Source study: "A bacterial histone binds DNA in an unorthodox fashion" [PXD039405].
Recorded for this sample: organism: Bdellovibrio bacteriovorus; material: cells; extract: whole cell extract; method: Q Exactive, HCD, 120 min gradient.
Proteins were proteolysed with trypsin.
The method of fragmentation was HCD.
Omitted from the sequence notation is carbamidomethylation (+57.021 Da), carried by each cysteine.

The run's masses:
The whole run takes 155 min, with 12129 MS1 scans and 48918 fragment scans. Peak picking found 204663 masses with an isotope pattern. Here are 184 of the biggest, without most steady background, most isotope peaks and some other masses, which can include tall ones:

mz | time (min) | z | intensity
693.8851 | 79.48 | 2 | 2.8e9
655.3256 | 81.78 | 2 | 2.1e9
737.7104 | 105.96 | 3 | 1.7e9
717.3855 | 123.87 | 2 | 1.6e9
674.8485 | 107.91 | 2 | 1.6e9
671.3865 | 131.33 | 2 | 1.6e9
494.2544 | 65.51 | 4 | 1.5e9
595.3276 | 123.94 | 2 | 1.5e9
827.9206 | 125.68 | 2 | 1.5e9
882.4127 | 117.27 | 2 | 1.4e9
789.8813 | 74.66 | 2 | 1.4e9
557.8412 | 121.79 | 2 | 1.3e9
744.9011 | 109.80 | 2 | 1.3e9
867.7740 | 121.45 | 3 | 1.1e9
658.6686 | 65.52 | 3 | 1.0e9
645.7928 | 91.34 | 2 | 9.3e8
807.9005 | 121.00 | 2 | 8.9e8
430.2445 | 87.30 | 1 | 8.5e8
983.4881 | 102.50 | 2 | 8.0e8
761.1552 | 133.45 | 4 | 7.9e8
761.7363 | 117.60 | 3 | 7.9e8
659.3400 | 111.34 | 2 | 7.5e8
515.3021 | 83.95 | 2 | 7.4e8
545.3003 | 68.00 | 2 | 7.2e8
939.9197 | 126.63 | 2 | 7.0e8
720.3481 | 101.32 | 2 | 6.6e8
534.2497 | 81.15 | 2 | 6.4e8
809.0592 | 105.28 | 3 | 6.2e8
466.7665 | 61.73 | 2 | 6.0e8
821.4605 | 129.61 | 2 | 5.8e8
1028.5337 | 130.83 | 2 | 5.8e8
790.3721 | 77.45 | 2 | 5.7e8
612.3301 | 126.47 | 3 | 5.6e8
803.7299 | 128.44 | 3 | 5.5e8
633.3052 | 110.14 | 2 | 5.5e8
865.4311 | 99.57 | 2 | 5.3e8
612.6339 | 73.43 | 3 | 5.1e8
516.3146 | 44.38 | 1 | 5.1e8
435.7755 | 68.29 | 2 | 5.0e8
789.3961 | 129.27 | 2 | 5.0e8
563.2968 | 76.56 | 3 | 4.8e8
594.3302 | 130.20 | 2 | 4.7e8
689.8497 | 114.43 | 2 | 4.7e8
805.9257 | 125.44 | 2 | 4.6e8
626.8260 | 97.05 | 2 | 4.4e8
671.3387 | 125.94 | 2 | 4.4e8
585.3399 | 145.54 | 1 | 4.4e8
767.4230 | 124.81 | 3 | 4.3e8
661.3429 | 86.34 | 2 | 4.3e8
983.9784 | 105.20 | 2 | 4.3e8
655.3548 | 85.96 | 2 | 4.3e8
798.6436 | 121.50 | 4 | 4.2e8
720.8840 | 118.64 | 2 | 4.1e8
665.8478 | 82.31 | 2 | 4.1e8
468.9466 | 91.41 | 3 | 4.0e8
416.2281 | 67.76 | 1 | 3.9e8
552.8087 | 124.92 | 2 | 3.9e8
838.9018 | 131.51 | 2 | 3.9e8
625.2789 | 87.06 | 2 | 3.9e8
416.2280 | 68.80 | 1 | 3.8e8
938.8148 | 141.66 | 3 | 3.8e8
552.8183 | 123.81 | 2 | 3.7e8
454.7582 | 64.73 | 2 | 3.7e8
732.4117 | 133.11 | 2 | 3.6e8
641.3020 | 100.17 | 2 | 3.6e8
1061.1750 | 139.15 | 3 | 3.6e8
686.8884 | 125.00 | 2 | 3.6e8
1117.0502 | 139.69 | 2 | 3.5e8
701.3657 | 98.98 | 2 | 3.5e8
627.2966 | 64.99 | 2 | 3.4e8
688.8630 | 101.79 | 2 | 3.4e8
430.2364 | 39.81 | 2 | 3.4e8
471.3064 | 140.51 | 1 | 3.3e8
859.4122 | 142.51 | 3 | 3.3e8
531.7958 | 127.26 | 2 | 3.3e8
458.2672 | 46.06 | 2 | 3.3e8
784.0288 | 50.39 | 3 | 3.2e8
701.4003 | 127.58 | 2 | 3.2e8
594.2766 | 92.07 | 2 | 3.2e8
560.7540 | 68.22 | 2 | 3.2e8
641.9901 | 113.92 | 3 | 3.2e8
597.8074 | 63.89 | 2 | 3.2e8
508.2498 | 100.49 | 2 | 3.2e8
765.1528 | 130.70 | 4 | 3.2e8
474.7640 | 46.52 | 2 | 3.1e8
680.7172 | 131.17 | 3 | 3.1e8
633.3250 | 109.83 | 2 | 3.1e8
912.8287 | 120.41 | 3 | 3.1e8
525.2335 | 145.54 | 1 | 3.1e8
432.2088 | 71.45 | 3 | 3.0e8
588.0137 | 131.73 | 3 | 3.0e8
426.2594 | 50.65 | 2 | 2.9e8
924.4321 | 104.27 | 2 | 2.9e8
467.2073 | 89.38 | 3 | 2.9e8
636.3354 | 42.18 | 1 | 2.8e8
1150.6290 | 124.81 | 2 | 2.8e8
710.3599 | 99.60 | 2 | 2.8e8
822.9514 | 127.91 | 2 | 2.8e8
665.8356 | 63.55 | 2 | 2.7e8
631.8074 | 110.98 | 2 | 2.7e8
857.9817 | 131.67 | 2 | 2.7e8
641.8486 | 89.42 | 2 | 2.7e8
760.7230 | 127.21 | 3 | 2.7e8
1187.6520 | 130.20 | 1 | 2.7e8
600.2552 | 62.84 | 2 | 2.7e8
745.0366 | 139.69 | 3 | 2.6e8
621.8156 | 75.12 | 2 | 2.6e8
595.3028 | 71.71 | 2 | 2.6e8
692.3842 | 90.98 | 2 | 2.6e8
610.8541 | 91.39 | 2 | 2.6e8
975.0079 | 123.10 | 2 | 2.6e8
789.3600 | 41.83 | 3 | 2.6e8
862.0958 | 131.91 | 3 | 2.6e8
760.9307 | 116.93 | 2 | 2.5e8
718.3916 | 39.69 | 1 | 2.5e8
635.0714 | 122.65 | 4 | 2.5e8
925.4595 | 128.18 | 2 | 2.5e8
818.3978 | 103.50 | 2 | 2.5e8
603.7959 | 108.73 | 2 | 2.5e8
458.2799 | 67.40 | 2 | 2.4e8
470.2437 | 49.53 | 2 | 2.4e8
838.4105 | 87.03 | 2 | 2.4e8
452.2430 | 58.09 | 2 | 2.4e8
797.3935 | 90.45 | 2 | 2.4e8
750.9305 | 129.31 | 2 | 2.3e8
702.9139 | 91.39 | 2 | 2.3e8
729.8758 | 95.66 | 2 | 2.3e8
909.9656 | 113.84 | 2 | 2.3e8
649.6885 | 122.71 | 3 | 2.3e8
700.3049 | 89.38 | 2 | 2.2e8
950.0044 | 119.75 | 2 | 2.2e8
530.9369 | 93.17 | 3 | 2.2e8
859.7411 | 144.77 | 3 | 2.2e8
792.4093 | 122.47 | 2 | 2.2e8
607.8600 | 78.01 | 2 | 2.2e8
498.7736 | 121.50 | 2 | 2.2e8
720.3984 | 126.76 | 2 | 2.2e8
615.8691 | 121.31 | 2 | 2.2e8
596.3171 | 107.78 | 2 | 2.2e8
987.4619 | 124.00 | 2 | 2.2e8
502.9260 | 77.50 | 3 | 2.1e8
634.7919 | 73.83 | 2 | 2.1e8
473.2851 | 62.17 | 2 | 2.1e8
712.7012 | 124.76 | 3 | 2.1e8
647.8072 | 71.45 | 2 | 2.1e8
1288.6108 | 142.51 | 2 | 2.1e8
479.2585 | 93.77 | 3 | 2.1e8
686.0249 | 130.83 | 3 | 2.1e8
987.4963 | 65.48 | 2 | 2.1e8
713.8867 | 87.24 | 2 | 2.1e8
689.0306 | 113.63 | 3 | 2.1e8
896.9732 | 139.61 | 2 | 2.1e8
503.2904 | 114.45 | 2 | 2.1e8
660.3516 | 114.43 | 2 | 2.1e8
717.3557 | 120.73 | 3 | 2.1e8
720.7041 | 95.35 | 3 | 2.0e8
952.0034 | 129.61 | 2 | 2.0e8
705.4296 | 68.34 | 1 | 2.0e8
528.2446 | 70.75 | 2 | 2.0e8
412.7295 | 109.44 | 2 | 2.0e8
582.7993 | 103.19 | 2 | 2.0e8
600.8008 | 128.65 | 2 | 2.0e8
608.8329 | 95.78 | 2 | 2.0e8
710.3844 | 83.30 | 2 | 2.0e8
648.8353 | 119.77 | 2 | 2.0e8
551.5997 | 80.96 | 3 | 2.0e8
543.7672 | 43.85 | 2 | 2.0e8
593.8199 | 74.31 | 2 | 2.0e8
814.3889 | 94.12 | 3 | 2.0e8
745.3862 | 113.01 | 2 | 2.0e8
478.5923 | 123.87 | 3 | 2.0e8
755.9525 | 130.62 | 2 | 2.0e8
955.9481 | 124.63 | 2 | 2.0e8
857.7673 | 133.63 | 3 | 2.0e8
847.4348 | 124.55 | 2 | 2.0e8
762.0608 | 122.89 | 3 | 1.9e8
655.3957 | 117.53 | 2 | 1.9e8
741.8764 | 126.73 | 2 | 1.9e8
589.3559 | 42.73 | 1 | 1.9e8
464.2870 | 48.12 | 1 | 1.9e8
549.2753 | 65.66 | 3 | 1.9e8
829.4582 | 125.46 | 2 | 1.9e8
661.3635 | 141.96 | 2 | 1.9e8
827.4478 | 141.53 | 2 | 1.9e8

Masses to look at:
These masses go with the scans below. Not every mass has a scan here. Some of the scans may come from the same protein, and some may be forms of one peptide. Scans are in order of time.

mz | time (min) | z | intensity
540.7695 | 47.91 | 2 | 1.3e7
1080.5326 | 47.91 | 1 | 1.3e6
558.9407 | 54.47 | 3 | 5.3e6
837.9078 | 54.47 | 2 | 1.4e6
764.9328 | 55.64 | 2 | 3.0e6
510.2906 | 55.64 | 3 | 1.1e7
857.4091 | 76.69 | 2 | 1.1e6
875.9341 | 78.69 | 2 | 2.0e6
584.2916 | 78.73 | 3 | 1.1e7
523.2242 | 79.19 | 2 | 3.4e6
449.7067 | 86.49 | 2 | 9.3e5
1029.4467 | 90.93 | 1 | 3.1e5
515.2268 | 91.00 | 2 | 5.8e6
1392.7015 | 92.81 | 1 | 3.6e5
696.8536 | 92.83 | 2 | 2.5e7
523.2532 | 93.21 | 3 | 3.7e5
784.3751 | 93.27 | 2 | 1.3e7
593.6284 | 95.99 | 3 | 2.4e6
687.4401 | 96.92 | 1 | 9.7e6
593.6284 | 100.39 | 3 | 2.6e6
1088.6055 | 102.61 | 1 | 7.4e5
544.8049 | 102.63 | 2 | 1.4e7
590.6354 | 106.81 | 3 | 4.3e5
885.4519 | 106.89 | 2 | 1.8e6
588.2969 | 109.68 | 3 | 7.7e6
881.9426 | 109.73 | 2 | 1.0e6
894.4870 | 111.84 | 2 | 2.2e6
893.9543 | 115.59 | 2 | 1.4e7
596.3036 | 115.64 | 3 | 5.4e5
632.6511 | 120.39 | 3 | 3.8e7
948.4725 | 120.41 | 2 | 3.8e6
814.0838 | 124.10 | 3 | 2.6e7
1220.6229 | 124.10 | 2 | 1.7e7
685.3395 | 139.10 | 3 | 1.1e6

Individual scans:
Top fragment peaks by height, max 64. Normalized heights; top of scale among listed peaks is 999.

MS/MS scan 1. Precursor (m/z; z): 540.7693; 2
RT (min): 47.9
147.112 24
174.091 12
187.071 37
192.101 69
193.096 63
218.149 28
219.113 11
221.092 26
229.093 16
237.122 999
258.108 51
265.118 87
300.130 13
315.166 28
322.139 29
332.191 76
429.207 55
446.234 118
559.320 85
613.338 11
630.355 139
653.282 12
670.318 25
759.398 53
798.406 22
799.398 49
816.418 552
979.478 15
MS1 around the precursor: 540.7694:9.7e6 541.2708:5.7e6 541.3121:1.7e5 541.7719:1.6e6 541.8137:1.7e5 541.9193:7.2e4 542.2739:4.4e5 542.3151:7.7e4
Assignments: 147.112: y1, 187.071: int(GE), 193.096: int(YG-28), 218.149: y2, 221.092: int(YG), 229.093: int(NN), 237.122: a2, 258.108: int(GEA), 265.118: b2, 300.130: int(NNA), 315.166: y3-17, 322.139: b3, 332.191: y3, 429.207: y4-17, 446.234: y4, 559.320: y5, 630.355: y6, 759.398: y7, 798.406: y8-18, 799.398: y8-17, 816.418: y8, 979.478: y9
Best hit: TYGEALNNAK
Estimated probability: 0.99
From: Putative inactivated Zn-dependent peptidase, PMBA ortholog (pmbA, Q6MPA0)

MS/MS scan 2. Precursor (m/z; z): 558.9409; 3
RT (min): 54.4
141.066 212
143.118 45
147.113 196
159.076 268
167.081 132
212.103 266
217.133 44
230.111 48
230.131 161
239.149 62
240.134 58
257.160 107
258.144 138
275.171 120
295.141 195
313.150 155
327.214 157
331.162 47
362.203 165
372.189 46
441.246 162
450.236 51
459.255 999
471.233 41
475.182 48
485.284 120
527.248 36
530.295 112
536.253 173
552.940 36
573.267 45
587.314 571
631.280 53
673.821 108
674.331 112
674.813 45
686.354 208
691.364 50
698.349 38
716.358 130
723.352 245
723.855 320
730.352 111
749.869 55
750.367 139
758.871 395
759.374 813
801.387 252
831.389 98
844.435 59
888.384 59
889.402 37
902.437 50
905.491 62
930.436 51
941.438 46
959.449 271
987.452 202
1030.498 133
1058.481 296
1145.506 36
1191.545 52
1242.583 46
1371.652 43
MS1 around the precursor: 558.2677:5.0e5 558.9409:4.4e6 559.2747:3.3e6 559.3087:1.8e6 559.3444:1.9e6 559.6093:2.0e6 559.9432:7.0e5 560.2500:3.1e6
Assignments: 141.066: b2-18, 147.113: y1, 159.076: b2, 212.103: b3-18, 230.111: b3, 230.131: y4(2+), 257.160: y2-18, 258.144: y2-17, 275.171: y2, 295.141: int(PSQ-18), 313.150: int(PSQ), 327.214: int(AVR), 362.203: y3, 441.246: y4-18, 459.255: y4, 471.233: b9-18(2+), 475.182: int(PFDD), 485.284: b5, 530.295: y5, 552.940: p-18(3+), 573.267: b11(2+), 587.314: y6, 673.821: y12(2+), 698.349: y7-18, 716.358: y7, 723.352: y13(2+), 723.855: y13(2+)+i, 749.869: y14-18(2+), 750.367: y14-17(2+), 758.871: y14(2+), 831.389: y8, 844.435: b8, 941.438: b9-18, 959.449: b9, 1145.506: b11
Best hit: GTAVRPFDDEGAPSQK
Estimated probability: 0.99
From: Putative inactivated Zn-dependent peptidase, PMBA ortholog (pmbA, Q6MPA0)

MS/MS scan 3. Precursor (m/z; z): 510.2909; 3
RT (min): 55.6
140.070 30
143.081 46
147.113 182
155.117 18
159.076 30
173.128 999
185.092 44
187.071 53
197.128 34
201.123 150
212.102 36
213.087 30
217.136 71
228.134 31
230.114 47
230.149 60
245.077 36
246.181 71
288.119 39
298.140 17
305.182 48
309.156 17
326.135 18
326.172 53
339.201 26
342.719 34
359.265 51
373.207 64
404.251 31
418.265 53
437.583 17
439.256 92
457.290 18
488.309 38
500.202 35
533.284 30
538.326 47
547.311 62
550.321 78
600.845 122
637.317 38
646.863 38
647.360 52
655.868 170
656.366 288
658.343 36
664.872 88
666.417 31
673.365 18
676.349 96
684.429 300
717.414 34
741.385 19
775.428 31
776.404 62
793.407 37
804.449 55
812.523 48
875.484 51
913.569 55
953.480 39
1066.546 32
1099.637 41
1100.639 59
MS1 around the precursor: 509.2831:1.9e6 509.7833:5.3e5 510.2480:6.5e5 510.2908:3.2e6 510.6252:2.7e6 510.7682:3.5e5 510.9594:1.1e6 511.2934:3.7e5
Assignments: 147.113: y1, 159.076: int(TG), 173.128: a2, 187.071: int(GE), 197.128: int(PV), 201.123: b2, 212.102: int(QT-18), 228.134: int(VQ), 230.114: int(QT), 230.149: int(TK), 246.181: y2, 288.119: int(TGE), 326.172: int(PVE), 342.719: y6(2+), 359.265: y3, 439.256: int(PVEL), 457.290: y8(2+), 488.309: y4, 538.326: int(PVELV), 550.321: y10(2+), 600.845: y11(2+), 655.868: y12-18(2+), 656.366: y12-17(2+), 664.872: y12(2+), 666.417: y6-18, 684.429: y6, 812.523: y7, 913.569: y8, 1099.637: y10
Best hit: TVQTGETKPVELVK
Estimated probability: 0.99
From: Putative inactivated Zn-dependent peptidase, PMBA ortholog (pmbA, Q6MPA0)

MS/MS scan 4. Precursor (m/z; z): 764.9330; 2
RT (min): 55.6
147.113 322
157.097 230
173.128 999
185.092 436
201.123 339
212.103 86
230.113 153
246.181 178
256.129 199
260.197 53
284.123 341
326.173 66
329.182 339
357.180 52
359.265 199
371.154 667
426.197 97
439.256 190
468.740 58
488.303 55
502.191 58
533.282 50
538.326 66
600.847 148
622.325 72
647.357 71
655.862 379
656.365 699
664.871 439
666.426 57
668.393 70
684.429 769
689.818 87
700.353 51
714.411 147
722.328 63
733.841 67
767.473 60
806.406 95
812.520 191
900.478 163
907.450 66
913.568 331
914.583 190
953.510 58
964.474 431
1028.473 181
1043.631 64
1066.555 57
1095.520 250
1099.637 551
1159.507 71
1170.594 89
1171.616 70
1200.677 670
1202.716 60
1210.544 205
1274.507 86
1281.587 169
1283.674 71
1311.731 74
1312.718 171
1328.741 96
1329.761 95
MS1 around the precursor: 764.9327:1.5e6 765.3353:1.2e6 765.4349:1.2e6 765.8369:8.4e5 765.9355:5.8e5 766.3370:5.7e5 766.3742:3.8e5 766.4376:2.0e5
The same neutral mass as scan 3, at another charge and at about the same time. Shared peaks include scan 3's y3, y4, y6, y7, y8, y10, y11(2+) and y12(2+).
Assignments: 147.113: y1, 173.128: a2, 201.123: b2, 212.103: int(QT-18), 230.113: int(QT), 246.181: y2, 326.173: int(PVE), 329.182: b3, 359.265: y3, 439.256: int(PVEL), 488.303: y4, 538.326: int(PVELV), 600.847: y11(2+), 655.862: y12-18(2+), 656.365: y12-17(2+), 664.871: y12(2+), 666.426: y6-18, 684.429: y6, 714.411: y13(2+), 812.520: y7, 913.568: y8, 1099.637: y10, 1170.594: b11, 1200.677: y11, 1283.674: b12, 1311.731: y12-17, 1328.741: y12
Best hit: TVQTGETKPVELVK
Estimated probability: 0.99
From: Putative inactivated Zn-dependent peptidase, PMBA ortholog (pmbA, Q6MPA0)

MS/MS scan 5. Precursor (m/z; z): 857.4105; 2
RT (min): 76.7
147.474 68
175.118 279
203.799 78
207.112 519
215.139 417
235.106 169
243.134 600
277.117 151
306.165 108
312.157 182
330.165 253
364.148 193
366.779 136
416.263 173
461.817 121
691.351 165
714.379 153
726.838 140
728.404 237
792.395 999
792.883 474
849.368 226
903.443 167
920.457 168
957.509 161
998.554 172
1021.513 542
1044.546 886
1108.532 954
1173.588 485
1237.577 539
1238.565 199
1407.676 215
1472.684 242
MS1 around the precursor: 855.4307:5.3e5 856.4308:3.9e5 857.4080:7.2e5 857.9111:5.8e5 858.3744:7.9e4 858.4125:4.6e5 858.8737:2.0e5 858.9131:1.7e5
Assignments: 175.118: y1, 207.112: int(SF-28), 215.139: a2, 235.106: int(SF), 243.134: b2, 277.117: int(FE), 312.157: b3-18, 330.165: b3, 364.148: int(ESF), 416.263: y4, 691.351: y6, 728.404: y7-64, 792.395: y7, 903.443: y8-17, 920.457: y8, 957.509: y9-64, 1021.513: y9, 1044.546: y10-64, 1108.532: y10, 1173.588: y11-64, 1237.577: y11, 1407.676: y13-64
Best hit: LESFESTQTQM(+15.99)AGLR
Estimated probability: 0.99
From: Putative inactivated Zn-dependent peptidase, PMBA ortholog (pmbA, Q6MPA0)

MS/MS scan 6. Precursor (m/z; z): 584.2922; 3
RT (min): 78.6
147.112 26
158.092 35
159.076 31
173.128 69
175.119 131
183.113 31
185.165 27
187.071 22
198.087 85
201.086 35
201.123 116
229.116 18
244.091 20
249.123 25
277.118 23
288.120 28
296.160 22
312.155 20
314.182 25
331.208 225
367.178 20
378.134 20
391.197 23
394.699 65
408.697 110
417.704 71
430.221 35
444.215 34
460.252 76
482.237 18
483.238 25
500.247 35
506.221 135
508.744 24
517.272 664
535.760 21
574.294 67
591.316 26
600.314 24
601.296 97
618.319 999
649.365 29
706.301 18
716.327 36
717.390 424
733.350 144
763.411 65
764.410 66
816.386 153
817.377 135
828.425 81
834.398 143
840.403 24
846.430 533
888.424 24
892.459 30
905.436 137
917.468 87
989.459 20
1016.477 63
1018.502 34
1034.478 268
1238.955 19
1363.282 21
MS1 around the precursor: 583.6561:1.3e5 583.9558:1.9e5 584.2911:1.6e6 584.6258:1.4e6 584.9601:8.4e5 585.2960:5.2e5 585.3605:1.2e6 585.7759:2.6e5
Assignments: 158.092: y1-17, 159.076: int(TG), 173.128: int(VT-28), 175.119: y1, 183.113: int(VT-18), 187.071: int(GE), 201.086: int(AE), 201.123: int(VT), 244.091: int(GEG), 288.120: int(TGE), 314.182: y3-17, 331.208: y3, 367.178: b6(2+), 391.197: b3, 408.697: b7-18(2+), 417.704: b7(2+), 444.215: b8-18(2+), 460.252: y4, 500.247: y5-17, 506.221: b4, 517.272: y5, 600.314: y6-18, 601.296: b5-18, 618.319: y6, 716.327: b6-17, 717.390: y7, 733.350: b6, 816.386: b7-18, 817.377: b7-17, 828.425: y8-18, 834.398: b7, 846.430: y8, 905.436: b8, 917.468: y9, 1034.478: b9
Best hit: KFDDINTAEVTGEGVR
Estimated probability: 0.99
From: Putative inactivated Zn-dependent peptidase, PMBA ortholog (pmbA, Q6MPA0)

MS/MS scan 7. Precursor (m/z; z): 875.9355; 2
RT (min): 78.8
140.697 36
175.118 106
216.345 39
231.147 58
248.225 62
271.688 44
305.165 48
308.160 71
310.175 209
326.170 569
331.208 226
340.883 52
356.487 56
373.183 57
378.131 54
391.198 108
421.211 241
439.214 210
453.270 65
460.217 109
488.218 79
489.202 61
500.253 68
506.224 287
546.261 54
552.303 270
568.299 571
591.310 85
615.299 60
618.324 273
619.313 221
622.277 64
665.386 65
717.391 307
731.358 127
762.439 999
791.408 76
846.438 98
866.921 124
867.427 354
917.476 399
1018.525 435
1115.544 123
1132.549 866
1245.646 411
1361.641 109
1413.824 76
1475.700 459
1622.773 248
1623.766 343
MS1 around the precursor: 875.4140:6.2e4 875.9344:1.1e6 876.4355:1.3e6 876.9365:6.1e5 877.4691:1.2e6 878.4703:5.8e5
The same neutral mass as scan 6, in a different charge state and at about the same time. Shared peaks include scan 6's b3, b4, y1, y3, y6, y7, y8 and y9.
Assignments: 175.118: y1, 331.208: y3, 373.183: b3-18, 378.131: int(FDD), 391.198: b3, 488.218: b4-18, 489.202: b4-17, 500.253: y5-17, 506.224: b4, 618.324: y6, 619.313: b5, 717.391: y7, 846.438: y8, 866.921: p-18(2+), 867.427: p-17(2+), 917.476: y9, 1018.525: y10, 1115.544: b10-18, 1132.549: y11, 1245.646: y12, 1475.700: y14, 1622.773: y15, 1623.766: y15+i
Best hit: KFDDINTAEVTGEGVR
Estimated probability: 0.99
From: Putative inactivated Zn-dependent peptidase, PMBA ortholog (pmbA, Q6MPA0)

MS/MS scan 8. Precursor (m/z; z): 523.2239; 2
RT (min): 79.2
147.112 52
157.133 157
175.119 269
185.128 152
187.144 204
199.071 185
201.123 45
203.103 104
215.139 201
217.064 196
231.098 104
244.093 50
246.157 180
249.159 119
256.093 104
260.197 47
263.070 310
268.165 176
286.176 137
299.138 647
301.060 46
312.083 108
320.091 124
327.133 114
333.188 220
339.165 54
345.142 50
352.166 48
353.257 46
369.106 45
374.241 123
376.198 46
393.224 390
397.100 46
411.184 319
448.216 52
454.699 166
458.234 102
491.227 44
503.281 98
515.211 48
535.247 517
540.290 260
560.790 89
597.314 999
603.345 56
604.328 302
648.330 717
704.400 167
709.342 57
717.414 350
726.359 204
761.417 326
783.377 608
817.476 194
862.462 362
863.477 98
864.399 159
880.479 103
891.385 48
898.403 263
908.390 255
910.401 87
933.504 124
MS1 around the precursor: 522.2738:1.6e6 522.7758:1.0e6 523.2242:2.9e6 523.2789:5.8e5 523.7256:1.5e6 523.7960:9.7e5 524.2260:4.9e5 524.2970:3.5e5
Assignments: 175.119: y1, 199.071: b2-64, 244.093: int(GEG), 246.157: y2, 256.093: b3-64, 263.070: b2, 320.091: b3, 352.166: int(GFF), 376.198: y3-17, 393.224: y3, 491.227: p-64(2+), 540.290: y4, 597.314: y5, 726.359: y6, 783.377: y7, 898.403: y8
Best hit: M(+15.99)DGEGFFAR
Estimated probability: 0.99
From: Putative inactivated Zn-dependent peptidase, PMBA ortholog (pmbA, Q6MPA0)
Likely also present: LATLLSDASR, 2+, precursor 523.80. Ions: 185.128: b2, 286.176: b3, 333.188: y3, 448.216: y4, 535.247: y5, 648.330: y6, 761.417: y7, 862.462: y8, 933.504: y9

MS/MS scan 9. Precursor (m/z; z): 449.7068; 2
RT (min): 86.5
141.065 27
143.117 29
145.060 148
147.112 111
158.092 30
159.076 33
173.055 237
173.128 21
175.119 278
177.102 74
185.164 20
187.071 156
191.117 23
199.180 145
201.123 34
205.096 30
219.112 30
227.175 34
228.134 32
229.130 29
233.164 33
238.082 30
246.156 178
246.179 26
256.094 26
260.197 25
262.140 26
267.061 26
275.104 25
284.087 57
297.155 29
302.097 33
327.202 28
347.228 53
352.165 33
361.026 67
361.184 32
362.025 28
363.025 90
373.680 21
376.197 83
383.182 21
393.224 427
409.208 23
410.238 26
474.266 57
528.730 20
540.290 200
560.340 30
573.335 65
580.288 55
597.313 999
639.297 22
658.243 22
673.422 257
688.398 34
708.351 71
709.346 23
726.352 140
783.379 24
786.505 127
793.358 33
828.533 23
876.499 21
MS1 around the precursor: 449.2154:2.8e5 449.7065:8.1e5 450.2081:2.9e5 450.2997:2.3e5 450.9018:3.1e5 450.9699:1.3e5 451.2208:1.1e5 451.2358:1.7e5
Relative to scan 8, the neutral mass is about 147.03 Da lighter. Shared peaks include that scan's y1, y2, y3, y4, y5, y6 and y7. Moved by the same mass: scan 8's b3 to 173.055 (b2 here).
Assignments: 145.060: a2, 158.092: y1-17, 159.076: int(GE-28), 173.055: b2, 175.119: y1, 177.102: int(GF-28), 187.071: int(GE), 191.117: int(FA-28), 205.096: int(GF), 219.112: int(FA), 229.130: y2-17, 246.156: y2, 262.140: y4-17(2+), 284.087: b3-18, 302.097: b3, 352.165: int(GFF), 376.197: y3-17, 393.224: y3, 540.290: y4, 580.288: y5-17, 597.313: y5, 708.351: y6-18, 726.352: y6, 783.379: y7
Best hit: DGEGFFAR
Estimated probability: 0.99
From: Putative inactivated Zn-dependent peptidase, PMBA ortholog (pmbA, Q6MPA0)

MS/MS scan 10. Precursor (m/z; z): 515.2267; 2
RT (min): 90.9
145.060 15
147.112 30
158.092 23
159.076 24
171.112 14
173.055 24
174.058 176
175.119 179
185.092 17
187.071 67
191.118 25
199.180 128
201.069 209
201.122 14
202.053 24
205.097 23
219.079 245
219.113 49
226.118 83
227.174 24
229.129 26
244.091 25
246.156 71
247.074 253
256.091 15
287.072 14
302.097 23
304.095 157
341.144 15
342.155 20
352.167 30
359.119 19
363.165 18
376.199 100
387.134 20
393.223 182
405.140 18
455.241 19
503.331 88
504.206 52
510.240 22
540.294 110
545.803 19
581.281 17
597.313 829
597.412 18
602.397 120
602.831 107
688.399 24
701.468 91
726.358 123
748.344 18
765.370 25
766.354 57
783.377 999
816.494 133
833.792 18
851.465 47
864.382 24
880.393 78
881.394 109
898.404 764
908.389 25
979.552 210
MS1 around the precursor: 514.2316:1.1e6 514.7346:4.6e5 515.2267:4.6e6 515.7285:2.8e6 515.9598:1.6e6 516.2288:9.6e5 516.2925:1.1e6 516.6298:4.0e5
Against scan 8, this peptide measures about 15.99 Da lighter. Recurring here: that scan's y1, y2, y3, y4, y5, y6, y7 and y8. Moved by the same mass: scan 8's b2 to 247.074, b3 to 304.095.
Assignments: 145.060: int(DG-28), 158.092: y1-17, 159.076: int(GE-28), 173.055: int(DG), 175.119: y1, 187.071: int(GE), 191.118: int(FA-28), 205.097: int(GF), 219.079: a2, 219.113: int(FA), 229.129: y2-17, 244.091: int(GEG), 246.156: y2, 247.074: b2, 302.097: int(DGE), 304.095: b3, 352.167: int(GFF), 359.119: int(DGEG), 376.199: y3-17, 393.223: y3, 540.294: y4, 597.313: y5, 726.358: y6, 765.370: y7-18, 766.354: y7-17, 783.377: y7, 880.393: y8-18, 898.404: y8
Best hit: MDGEGFFAR
Estimated probability: 0.99
From: Putative inactivated Zn-dependent peptidase, PMBA ortholog (pmbA, Q6MPA0)

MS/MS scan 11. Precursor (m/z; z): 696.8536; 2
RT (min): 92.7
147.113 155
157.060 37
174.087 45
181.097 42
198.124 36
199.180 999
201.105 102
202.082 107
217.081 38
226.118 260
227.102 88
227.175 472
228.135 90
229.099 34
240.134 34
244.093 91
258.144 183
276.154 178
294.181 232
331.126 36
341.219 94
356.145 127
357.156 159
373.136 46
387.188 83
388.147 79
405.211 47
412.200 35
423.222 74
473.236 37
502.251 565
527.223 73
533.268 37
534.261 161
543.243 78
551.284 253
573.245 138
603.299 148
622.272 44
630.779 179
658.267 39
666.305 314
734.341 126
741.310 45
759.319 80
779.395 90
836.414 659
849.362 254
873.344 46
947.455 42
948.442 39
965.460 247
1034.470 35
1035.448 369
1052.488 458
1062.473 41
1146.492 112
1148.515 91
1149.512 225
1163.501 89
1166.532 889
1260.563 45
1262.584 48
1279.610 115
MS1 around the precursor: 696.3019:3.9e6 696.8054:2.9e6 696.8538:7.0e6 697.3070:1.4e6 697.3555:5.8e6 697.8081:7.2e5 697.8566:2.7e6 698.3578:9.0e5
Assignments: 147.113: y1, 174.087: int(NS-28), 199.180: a2, 202.082: int(NS), 217.081: int(SE), 227.175: b2, 228.135: int(LN), 244.093: int(DQ), 294.181: y2, 331.126: int(NSE), 341.219: b3, 373.136: int(DQE), 387.188: int(SEGL), 388.147: int(NSEG), 405.211: y3-18, 423.222: y3, 533.268: y4-18, 534.261: y4-17, 551.284: y4, 666.305: y5, 779.395: y6, 836.414: y7, 947.455: y8-18, 948.442: y8-17, 965.460: y8, 1034.470: y9-18, 1035.448: y9-17, 1052.488: y9, 1148.515: y10-18, 1149.512: y10-17, 1166.532: y10, 1262.584: y11-17, 1279.610: y11
Best hit: ILNSEGLDQEFK
Estimated probability: 0.99
From: Putative inactivated Zn-dependent peptidase, PMBA ortholog (pmbA, Q6MPA0)
Likely also present: MPQWDMTPEEK, 2+, precursor 696.30. Ions: 229.099: b2, 276.154: y2, 357.156: b3, 502.251: y4, 603.299: y5, 658.267: b5, 734.341: y6, 849.362: y7, 1163.501: y9, 1260.563: y10

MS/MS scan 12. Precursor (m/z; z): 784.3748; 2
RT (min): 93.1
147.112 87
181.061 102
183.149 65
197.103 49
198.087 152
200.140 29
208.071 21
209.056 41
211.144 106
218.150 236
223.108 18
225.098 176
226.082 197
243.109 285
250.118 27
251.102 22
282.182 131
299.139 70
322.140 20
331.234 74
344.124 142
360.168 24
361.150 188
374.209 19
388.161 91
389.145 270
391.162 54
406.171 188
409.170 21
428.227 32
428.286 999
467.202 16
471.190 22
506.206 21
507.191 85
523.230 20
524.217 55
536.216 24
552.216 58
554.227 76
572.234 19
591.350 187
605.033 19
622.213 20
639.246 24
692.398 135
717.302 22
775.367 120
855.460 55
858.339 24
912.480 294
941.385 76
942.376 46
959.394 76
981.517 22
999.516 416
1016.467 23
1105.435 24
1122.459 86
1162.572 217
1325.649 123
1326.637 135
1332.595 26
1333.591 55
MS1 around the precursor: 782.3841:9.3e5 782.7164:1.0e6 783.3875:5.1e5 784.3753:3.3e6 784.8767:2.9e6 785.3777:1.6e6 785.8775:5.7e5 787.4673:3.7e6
Assignments: 147.112: y1, 183.149: int(PL-28), 200.140: y2-18, 211.144: int(PL), 218.150: y2, 223.108: int(YS-28), 225.098: b2-18, 226.082: b2-17, 243.109: b2, 251.102: int(YS), 282.182: int(PLA), 322.140: int(GYT), 331.234: y3, 374.209: int(YPL), 388.161: b3-18, 389.145: b3-17, 406.171: b3, 409.170: int(SGYT), 428.286: y4, 471.190: int(YYSG), 591.350: y5, 639.246: b5-17, 692.398: y6, 775.367: p-18(2+), 855.460: y7, 858.339: b7-18, 912.480: y8, 959.394: b8-18, 999.516: y9, 1122.459: b9-18, 1162.572: y10, 1325.649: y11, 1332.595: b11-18
Best hit: QNYYSGYTYPLAK
Estimated probability: 0.99
From: Putative inactivated Zn-dependent peptidase, PMBA ortholog (pmbA, Q6MPA0)

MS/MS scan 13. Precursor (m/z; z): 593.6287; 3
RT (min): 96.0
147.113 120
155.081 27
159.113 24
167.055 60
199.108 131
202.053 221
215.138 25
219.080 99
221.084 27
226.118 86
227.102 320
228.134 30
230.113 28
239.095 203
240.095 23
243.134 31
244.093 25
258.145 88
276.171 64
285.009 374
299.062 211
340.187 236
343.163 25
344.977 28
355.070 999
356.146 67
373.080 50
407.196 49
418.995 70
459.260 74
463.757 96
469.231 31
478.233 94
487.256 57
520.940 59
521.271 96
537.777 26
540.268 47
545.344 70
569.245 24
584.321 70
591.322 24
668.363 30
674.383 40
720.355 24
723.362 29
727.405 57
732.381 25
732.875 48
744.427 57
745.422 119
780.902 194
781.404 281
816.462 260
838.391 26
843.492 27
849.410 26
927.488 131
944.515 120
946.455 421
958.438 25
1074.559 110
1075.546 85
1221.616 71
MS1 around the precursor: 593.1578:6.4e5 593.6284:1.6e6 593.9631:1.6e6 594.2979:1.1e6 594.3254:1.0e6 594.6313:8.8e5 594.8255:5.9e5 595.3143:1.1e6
Assignments: 147.113: y1, 155.081: b2-64, 219.080: b2, 258.145: y2-18, 340.187: int(PEL), 356.146: int(PEE), 407.196: y3, 469.231: int(PEEI), 478.233: y4, 487.256: int(PELF), 520.940: y13(3+), 521.271: y13(3+)+i, 537.777: y9(2+), 540.268: int(PEEIA), 591.322: y5, 720.355: y6, 723.362: y12-18(2+), 732.381: y12(2+), 780.902: y13(2+), 781.404: y13(2+)+i, 849.410: y7, 946.455: y8, 1074.559: y9, 1221.616: y10
Best hit: AM(+15.99)PELFKPEEIAMEK
Estimated probability: 0.99
From: Putative inactivated Zn-dependent peptidase, PMBA ortholog (pmbA, Q6MPA0)
Likely also present: GSVQAAEWLVK, 2+, precursor 594.32. Ions: 545.344: y4, 674.383: y5, 745.422: y6, 816.462: y7, 944.515: y8

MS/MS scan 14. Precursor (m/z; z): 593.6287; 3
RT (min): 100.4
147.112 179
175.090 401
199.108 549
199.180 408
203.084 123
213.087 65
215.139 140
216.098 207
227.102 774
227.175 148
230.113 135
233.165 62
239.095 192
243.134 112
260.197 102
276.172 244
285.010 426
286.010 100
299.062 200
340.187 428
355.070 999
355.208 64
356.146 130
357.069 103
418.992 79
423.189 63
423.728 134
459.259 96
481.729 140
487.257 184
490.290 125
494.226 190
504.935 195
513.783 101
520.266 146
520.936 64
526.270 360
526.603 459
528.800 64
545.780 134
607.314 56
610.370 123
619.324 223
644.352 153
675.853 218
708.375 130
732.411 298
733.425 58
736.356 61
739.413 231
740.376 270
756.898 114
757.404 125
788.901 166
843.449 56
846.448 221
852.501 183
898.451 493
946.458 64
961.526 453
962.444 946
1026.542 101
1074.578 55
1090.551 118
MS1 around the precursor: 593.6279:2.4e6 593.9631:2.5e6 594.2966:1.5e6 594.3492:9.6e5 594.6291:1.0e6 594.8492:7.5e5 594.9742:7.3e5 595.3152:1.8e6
Assignments: 147.112: y1, 175.090: a2, 203.084: b2, 340.187: int(PEL), 356.146: int(PEE), 423.189: y3, 481.729: y8(2+), 487.257: int(PELF), 494.226: y4, 526.270: y13(3+), 526.603: y13(3+)+i, 545.780: y9(2+), 607.314: y5, 675.853: y11(2+), 708.375: y12-64(2+), 736.356: y6, 740.376: y12(2+), 756.898: y13-64(2+), 757.404: y13-64(2+)+i, 788.901: y13(2+), 898.451: y8-64, 962.444: y8, 1026.542: y9-64, 1090.551: y9
Best hit: AMPELFKPEEIAM(+15.99)EK
Estimated probability: 0.99
From: Putative inactivated Zn-dependent peptidase, PMBA ortholog (pmbA, Q6MPA0)

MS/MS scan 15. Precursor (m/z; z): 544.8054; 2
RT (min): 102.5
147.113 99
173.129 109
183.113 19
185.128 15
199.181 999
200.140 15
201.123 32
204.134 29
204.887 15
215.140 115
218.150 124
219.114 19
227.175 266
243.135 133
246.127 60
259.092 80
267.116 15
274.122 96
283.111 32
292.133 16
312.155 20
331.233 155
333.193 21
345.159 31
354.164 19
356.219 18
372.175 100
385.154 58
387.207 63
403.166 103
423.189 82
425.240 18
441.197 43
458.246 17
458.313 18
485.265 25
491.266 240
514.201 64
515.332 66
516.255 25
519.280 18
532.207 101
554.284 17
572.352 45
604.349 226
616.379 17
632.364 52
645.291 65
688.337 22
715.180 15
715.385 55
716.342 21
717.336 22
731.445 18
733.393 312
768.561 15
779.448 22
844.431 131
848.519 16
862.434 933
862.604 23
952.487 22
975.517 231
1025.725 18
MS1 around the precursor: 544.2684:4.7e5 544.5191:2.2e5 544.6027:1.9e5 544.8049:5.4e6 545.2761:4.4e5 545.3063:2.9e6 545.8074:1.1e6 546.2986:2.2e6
Assignments: 147.113: y1, 185.128: int(LA), 199.181: a2, 200.140: y2-18, 201.123: y2-17, 215.140: int(LE-28), 218.150: y2, 227.175: b2, 243.135: int(LE), 246.127: int(LC-28), 259.092: int(EE), 274.122: int(LC), 331.233: y3, 345.159: int(CLA), 354.164: int(LEE-18), 356.219: b3, 372.175: int(LEE), 385.154: int(ELC-18), 387.207: int(LCL), 403.166: int(ELC), 458.246: int(LCLA), 485.265: b4, 491.266: y4, 532.207: int(EELC), 604.349: y5, 715.385: y6-18, 733.393: y6, 844.431: y7-18, 862.434: y7, 975.517: y8
Best hit: LLEELCLAK
Estimated probability: 0.99
From: Putative inactivated Zn-dependent peptidase, PMBA ortholog (pmbA, Q6MPA0)

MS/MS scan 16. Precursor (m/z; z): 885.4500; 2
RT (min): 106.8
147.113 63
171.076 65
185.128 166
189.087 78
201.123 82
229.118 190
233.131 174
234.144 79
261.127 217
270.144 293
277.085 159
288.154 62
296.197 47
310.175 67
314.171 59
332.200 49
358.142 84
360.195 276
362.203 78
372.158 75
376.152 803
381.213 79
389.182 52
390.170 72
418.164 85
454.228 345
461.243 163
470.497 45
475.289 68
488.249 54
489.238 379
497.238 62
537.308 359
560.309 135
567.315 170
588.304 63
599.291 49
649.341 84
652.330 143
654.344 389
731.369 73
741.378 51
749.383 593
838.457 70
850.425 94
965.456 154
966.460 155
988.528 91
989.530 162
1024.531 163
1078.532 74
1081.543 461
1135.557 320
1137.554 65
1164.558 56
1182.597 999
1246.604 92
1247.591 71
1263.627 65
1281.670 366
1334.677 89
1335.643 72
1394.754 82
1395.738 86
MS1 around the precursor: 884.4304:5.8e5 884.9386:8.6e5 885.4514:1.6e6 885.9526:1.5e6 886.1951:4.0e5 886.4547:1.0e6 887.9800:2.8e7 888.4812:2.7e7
Assignments: 147.113: y1, 185.128: int(AL), 201.123: a2, 229.118: b2, 233.131: int(M(+15.99)L-28), 234.144: y2, 261.127: int(M(+15.99)L), 277.085: int(EM(+15.99)), 314.171: int(EAL), 358.142: b3-18, 360.195: int(M(+15.99)LV), 372.158: int(EM(+15.99)L-18), 376.152: b3, 390.170: int(EM(+15.99)L), 454.228: y4, 461.243: a4, 489.238: b4, 560.309: a5, 567.315: y5, 588.304: b5, 654.344: y6, 838.457: y8, 1024.531: y10, 1081.543: y11, 1182.597: y12, 1281.670: y13, 1394.754: y14
Best hit: VEM(+15.99)LVTGGEALSIGYSK
Estimated probability: 0.99
From: Putative inactivated Zn-dependent peptidase, PMBA ortholog (pmbA, Q6MPA0)

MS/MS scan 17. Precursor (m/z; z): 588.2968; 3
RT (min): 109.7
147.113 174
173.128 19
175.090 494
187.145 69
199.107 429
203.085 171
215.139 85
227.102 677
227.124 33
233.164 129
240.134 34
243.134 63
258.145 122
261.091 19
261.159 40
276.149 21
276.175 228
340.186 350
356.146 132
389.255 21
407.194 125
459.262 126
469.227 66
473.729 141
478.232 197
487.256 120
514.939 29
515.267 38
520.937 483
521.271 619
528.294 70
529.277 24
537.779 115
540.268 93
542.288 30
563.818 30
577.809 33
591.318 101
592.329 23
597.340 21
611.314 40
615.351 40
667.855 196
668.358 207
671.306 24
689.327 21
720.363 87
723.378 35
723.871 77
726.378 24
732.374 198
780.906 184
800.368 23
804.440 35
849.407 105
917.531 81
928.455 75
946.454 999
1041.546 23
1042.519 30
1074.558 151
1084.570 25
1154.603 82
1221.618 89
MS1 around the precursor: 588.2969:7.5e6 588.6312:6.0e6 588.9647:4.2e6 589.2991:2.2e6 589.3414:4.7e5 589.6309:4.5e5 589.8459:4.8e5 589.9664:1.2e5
Against scan 13, this peptide measures about 16.00 Da lighter. Recurring here: that scan's y7, y8, y9, y9(2+), y10, y12(2+), y13(2+) and y13(3+). Moved by the same mass: scan 13's b2 to 203.085.
Assignments: 147.113: y1, 175.090: a2, 199.107: int(PE-28), 203.085: b2, 215.139: int(EL-28), 227.102: int(PE), 233.164: int(LF-28), 243.134: int(EL), 258.145: y2-18, 261.091: int(ME), 261.159: int(LF), 340.186: int(PEL), 356.146: int(PEE), 389.255: int(LFK), 407.194: y3, 469.227: int(PEEI), 473.729: y8(2+), 478.232: y4, 487.256: int(PELF), 520.937: y13(3+), 521.271: y13(3+)+i, 537.779: y9(2+), 540.268: int(PEEIA), 591.318: y5, 611.314: y10(2+), 615.351: int(PELFK), 667.855: y11(2+), 668.358: y11(2+)+i, 671.306: int(PEEIAM), 689.327: b6, 720.363: y6, 723.378: y12-18(2+), 723.871: y12-17(2+), 732.374: y12(2+), 780.906: y13(2+), 800.368: b14-17(2+), 849.407: y7, 928.455: y8-18, 946.454: y8, 1074.558: y9, 1221.618: y10
Best hit: AMPELFKPEEIAMEK
Estimated probability: 0.99
From: Putative inactivated Zn-dependent peptidase, PMBA ortholog (pmbA, Q6MPA0)

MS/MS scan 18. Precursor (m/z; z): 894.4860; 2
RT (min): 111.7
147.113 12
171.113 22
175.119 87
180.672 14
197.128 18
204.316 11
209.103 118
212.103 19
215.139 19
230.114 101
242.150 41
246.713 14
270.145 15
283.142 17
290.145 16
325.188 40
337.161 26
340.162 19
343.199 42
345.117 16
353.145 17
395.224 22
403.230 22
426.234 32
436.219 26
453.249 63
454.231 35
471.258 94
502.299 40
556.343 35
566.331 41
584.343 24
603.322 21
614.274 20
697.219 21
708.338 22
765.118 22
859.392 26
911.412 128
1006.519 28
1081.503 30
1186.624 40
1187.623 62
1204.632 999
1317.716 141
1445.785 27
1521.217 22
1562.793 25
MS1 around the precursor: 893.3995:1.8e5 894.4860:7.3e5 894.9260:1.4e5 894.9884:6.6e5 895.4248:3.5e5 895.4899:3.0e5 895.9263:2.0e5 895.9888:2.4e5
Assignments: 171.113: b2, 175.119: y1, 212.103: int(TQ-18), 230.114: int(TQ), 242.150: b3, 290.145: y2, 325.188: b4-18, 343.199: b4, 403.230: y3, 453.249: b5-18, 454.231: b5-17, 471.258: b5, 502.299: y4, 556.343: a6, 566.331: b6-18, 584.343: b6, 1186.624: y11-18, 1204.632: y11, 1317.716: y12, 1445.785: y13
Best hit: LGATQLPTGNYAVVIDR
Estimated probability: 0.99
From: Putative inactivated Zn-dependent peptidase, PMBA ortholog (pmbA, Q6MPA0)

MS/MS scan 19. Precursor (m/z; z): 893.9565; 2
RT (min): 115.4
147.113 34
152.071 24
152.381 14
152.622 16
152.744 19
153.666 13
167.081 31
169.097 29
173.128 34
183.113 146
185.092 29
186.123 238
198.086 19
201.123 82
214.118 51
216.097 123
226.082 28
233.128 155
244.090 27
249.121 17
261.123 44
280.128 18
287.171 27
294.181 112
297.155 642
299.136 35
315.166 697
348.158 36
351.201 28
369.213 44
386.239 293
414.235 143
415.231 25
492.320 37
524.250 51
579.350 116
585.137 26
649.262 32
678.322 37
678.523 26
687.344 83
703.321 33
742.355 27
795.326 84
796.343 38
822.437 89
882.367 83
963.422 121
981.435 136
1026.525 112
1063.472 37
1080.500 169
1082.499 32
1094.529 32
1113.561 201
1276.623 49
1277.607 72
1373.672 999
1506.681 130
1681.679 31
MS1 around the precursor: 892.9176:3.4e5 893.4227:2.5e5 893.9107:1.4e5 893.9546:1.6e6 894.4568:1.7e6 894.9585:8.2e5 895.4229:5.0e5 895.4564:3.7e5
Assignments: 147.113: y1, 173.128: a2, 183.113: b2-18, 186.123: int(NV-28), 198.086: int(TN-18), 201.123: b2, 214.118: int(NV), 216.097: int(TN), 226.082: int(NE-18), 233.128: int(PY-28), 244.090: int(NE), 261.123: int(PY), 287.171: a3, 294.181: y2, 297.155: b3-18, 315.166: b3, 348.158: int(PYS), 386.239: a4, 414.235: b4, 492.320: y4, 579.350: y5, 687.344: y12(2+), 822.437: y7, 1026.525: y9, 1113.561: y10, 1276.623: y11, 1373.672: y12
Best hit: VTNVPYSGFNESVVFK
Estimated probability: 0.99
From: Putative inactivated Zn-dependent peptidase, PMBA ortholog (pmbA, Q6MPA0)

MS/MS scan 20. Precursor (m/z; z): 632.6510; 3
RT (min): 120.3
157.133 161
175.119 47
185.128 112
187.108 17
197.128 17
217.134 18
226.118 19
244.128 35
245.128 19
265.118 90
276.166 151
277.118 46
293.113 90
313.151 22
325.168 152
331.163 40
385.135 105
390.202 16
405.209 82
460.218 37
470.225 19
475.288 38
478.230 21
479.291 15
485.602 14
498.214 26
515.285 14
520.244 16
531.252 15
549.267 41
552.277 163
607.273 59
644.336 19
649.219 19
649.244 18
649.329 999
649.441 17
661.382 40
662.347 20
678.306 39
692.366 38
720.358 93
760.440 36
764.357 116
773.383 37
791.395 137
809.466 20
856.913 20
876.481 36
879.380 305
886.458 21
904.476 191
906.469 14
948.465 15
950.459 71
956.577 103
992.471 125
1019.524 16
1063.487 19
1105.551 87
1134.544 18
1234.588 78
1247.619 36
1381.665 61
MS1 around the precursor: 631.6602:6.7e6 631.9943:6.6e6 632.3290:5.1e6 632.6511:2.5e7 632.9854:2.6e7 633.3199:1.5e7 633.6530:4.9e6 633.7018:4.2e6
Assignments: 157.133: a2, 175.119: y1, 185.128: b2, 217.134: int(PF-28), 244.128: int(DK), 245.128: int(PF), 276.166: y2, 277.118: int(FE), 313.151: int(SDK-18), 325.168: y5(2+), 331.163: int(SDK), 390.202: int(FEL), 405.209: y3, 478.230: int(SDKF), 515.285: b5, 552.277: y4, 644.336: b6-18, 649.329: y5, 662.347: b6, 764.357: y6, 773.383: b7-18, 791.395: b7, 876.481: a8, 879.380: y7, 886.458: b8-18, 904.476: b8, 992.471: y8, 1105.551: y9, 1234.588: y10, 1247.619: b11, 1381.665: y11
Best hit: IASDKFELLDDPFETR
Estimated probability: 0.50
Other contenders: IASDKFELIDDPFETR (confidence 0.50)
From: Putative inactivated Zn-dependent peptidase, PMBA ortholog (pmbA, Q6MPA0)

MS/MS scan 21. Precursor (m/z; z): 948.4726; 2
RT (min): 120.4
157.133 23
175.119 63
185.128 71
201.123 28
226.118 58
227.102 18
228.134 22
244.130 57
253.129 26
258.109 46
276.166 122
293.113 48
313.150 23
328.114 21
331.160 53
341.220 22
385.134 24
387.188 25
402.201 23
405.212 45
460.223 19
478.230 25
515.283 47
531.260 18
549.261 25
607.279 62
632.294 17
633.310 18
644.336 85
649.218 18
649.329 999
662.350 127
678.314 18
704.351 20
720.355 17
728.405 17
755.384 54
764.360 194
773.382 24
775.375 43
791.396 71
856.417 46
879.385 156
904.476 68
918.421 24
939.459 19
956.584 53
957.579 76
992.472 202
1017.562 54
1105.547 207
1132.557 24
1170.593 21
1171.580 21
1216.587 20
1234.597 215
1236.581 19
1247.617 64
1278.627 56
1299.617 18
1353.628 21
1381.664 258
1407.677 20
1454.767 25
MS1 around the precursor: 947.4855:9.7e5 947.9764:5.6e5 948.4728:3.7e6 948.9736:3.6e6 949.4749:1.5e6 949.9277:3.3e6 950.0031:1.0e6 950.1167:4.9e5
Assignments: 157.133: a2, 175.119: y1, 185.128: b2, 244.130: int(DK), 276.166: y2, 313.150: int(SDK-18), 328.114: int(DDP), 331.160: int(SDK), 387.188: b4, 402.201: int(ASDK), 405.212: y3, 478.230: int(SDKF), 515.283: b5, 632.294: y5-17, 644.336: b6-18, 649.329: y5, 662.350: b6, 755.384: y12(2+), 764.360: y6, 773.382: b7-18, 791.396: b7, 856.417: y14(2+), 879.385: y7, 904.476: b8, 939.459: p-18(2+), 992.472: y8, 1017.562: b9, 1105.547: y9, 1216.587: y10-18, 1234.597: y10, 1247.617: b11, 1381.664: y11
Best hit: IASDKFELLDDPFETR
Estimated probability: 0.50
Other contenders: IASDKFELIDDPFETR (confidence 0.50)
From: Putative inactivated Zn-dependent peptidase, PMBA ortholog (pmbA, Q6MPA0)

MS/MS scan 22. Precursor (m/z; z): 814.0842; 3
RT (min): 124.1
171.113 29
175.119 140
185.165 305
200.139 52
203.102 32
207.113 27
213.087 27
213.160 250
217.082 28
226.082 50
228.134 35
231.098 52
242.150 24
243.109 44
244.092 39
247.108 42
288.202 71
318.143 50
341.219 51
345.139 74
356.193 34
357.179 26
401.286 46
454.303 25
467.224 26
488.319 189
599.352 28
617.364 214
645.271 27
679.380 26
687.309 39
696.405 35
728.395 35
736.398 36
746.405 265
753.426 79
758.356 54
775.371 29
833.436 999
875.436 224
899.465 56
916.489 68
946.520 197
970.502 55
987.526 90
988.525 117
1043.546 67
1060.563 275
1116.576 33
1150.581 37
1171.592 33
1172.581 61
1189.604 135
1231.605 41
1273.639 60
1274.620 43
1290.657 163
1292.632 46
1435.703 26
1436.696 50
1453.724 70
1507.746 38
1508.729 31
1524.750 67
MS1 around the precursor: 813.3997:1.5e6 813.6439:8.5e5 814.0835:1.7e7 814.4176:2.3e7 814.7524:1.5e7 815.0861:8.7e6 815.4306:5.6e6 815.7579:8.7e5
Assignments: 171.113: int(LG), 175.119: y1, 185.165: a2, 200.139: int(NL-28), 203.102: int(TE-28), 213.087: int(TE-18), 213.160: b2, 217.082: int(SE), 226.082: int(EN-18), 228.134: int(NL), 231.098: int(TE), 242.150: int(LGA), 243.109: int(NQ), 244.092: int(EN), 288.202: y2, 345.139: int(TEN), 356.193: int(LGAN), 357.179: int(ENL), 401.286: y3, 454.303: b5, 488.319: y4, 599.352: y5-18, 617.364: y5, 679.380: b7-17, 696.405: b7, 728.395: y6-18, 736.398: b8-17, 746.405: y6, 753.426: b8, 833.436: y7, 899.465: b9-17, 916.489: b9, 946.520: y8, 970.502: b10-17, 987.526: b10, 1043.546: y9-17, 1060.563: y9, 1150.581: b11, 1171.592: y10-18, 1172.581: y10-17, 1189.604: y10, 1290.657: y11, 1435.703: y12-18, 1436.696: y12-17, 1453.724: y12, 1524.750: y13
Best hit: VILGANQGYAYTENLSEESLLR
Estimated probability: 0.99
From: Putative inactivated Zn-dependent peptidase, PMBA ortholog (pmbA, Q6MPA0)

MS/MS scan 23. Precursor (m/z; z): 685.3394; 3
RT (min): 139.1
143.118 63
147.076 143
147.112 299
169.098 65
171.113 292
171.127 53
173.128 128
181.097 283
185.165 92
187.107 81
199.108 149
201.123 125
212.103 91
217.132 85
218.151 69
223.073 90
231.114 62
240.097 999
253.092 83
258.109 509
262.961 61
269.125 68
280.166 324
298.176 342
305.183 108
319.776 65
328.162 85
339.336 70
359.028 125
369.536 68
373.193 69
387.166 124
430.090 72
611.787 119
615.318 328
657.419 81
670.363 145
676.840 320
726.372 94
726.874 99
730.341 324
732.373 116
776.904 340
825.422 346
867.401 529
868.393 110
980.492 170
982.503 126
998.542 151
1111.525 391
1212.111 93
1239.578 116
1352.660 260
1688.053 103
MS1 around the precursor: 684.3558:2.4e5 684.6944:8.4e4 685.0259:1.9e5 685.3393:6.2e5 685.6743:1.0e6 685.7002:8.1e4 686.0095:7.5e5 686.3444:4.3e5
Assignments: 147.112: y1, 171.113: int(PT-28), 181.097: int(PT-18), 199.108: int(PT), 201.123: y2-17, 218.151: y2, 240.097: b2-18, 253.092: int(HD), 258.109: b2, 280.166: int(PTV-18), 298.176: int(PTV), 305.183: y3, 373.193: int(LQM), 387.166: b3-18, 611.787: y10-17(2+), 615.318: y5, 670.363: int(PTVLQM), 676.840: y11(2+), 726.372: y12(2+), 726.874: y12(2+)+i, 730.341: y6, 776.904: y13(2+), 825.422: y14(2+), 867.401: y7, 980.492: y8, 1111.525: y9, 1239.578: y10, 1352.660: y11
Best hit: EQFPTVLQMIHDYFSAK
Estimated probability: 0.99
From: Putative inactivated Zn-dependent peptidase, PMBA ortholog (pmbA, Q6MPA0)

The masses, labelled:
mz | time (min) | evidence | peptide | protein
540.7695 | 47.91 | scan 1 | TYGEALNNAK | pmbA
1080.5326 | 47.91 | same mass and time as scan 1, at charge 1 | TYGEALNNAK | pmbA
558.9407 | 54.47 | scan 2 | GTAVRPFDDEGAPSQK | pmbA
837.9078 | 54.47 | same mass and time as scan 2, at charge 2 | GTAVRPFDDEGAPSQK | pmbA
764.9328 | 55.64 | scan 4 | TVQTGETKPVELVK | pmbA
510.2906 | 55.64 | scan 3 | TVQTGETKPVELVK | pmbA
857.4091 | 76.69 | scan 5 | LESFESTQTQM(+15.99)AGLR | pmbA
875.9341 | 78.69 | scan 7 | KFDDINTAEVTGEGVR | pmbA
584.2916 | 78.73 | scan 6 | KFDDINTAEVTGEGVR | pmbA
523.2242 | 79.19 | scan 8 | M(+15.99)DGEGFFAR | pmbA
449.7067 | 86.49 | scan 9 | DGEGFFAR | pmbA
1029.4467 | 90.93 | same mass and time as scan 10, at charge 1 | MDGEGFFAR | pmbA
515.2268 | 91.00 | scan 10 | MDGEGFFAR | pmbA
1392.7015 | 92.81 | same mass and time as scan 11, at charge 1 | ILNSEGLDQEFK | pmbA
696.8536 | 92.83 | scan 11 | ILNSEGLDQEFK | pmbA
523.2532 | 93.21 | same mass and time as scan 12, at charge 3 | QNYYSGYTYPLAK | pmbA
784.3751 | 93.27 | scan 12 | QNYYSGYTYPLAK | pmbA
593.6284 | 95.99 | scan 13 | AM(+15.99)PELFKPEEIAMEK | pmbA
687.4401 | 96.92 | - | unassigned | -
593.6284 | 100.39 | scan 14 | AMPELFKPEEIAM(+15.99)EK | pmbA
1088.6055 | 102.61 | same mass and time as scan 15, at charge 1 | LLEELCLAK | pmbA
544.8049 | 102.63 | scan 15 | LLEELCLAK | pmbA
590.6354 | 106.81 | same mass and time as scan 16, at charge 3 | VEM(+15.99)LVTGGEALSIGYSK | pmbA
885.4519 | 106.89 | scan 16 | VEM(+15.99)LVTGGEALSIGYSK | pmbA
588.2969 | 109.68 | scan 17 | AMPELFKPEEIAMEK | pmbA
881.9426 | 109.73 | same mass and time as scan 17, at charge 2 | AMPELFKPEEIAMEK | pmbA
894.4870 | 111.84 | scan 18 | LGATQLPTGNYAVVIDR | pmbA
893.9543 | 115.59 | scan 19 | VTNVPYSGFNESVVFK | pmbA
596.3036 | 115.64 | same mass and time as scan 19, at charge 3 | VTNVPYSGFNESVVFK | pmbA
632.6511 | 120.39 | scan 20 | IASDKFELLDDPFETR (I or L uncertain) | pmbA
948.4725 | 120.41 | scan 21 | IASDKFELLDDPFETR (I or L uncertain) | pmbA
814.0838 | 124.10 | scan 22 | VILGANQGYAYTENLSEESLLR | pmbA
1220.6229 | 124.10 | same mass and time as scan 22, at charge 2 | VILGANQGYAYTENLSEESLLR | pmbA
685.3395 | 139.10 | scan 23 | EQFPTVLQMIHDYFSAK | pmbA

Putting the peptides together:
- Scans 1, 2, 3, 4, 5, 6, 7, 8, 9, 10, 11, 12, 13, 14, 15, 16, 17, 18, 19, 20, 21, 22 and 23: 17 peptides of Putative inactivated Zn-dependent peptidase, PMBA ortholog (pmbA, Q6MPA0). These scans cover residues 22-38, 41-101, 107-121, 128-136, 140-155, 157-181, 188-212, 218-251 and 268-299 of its 447 residues.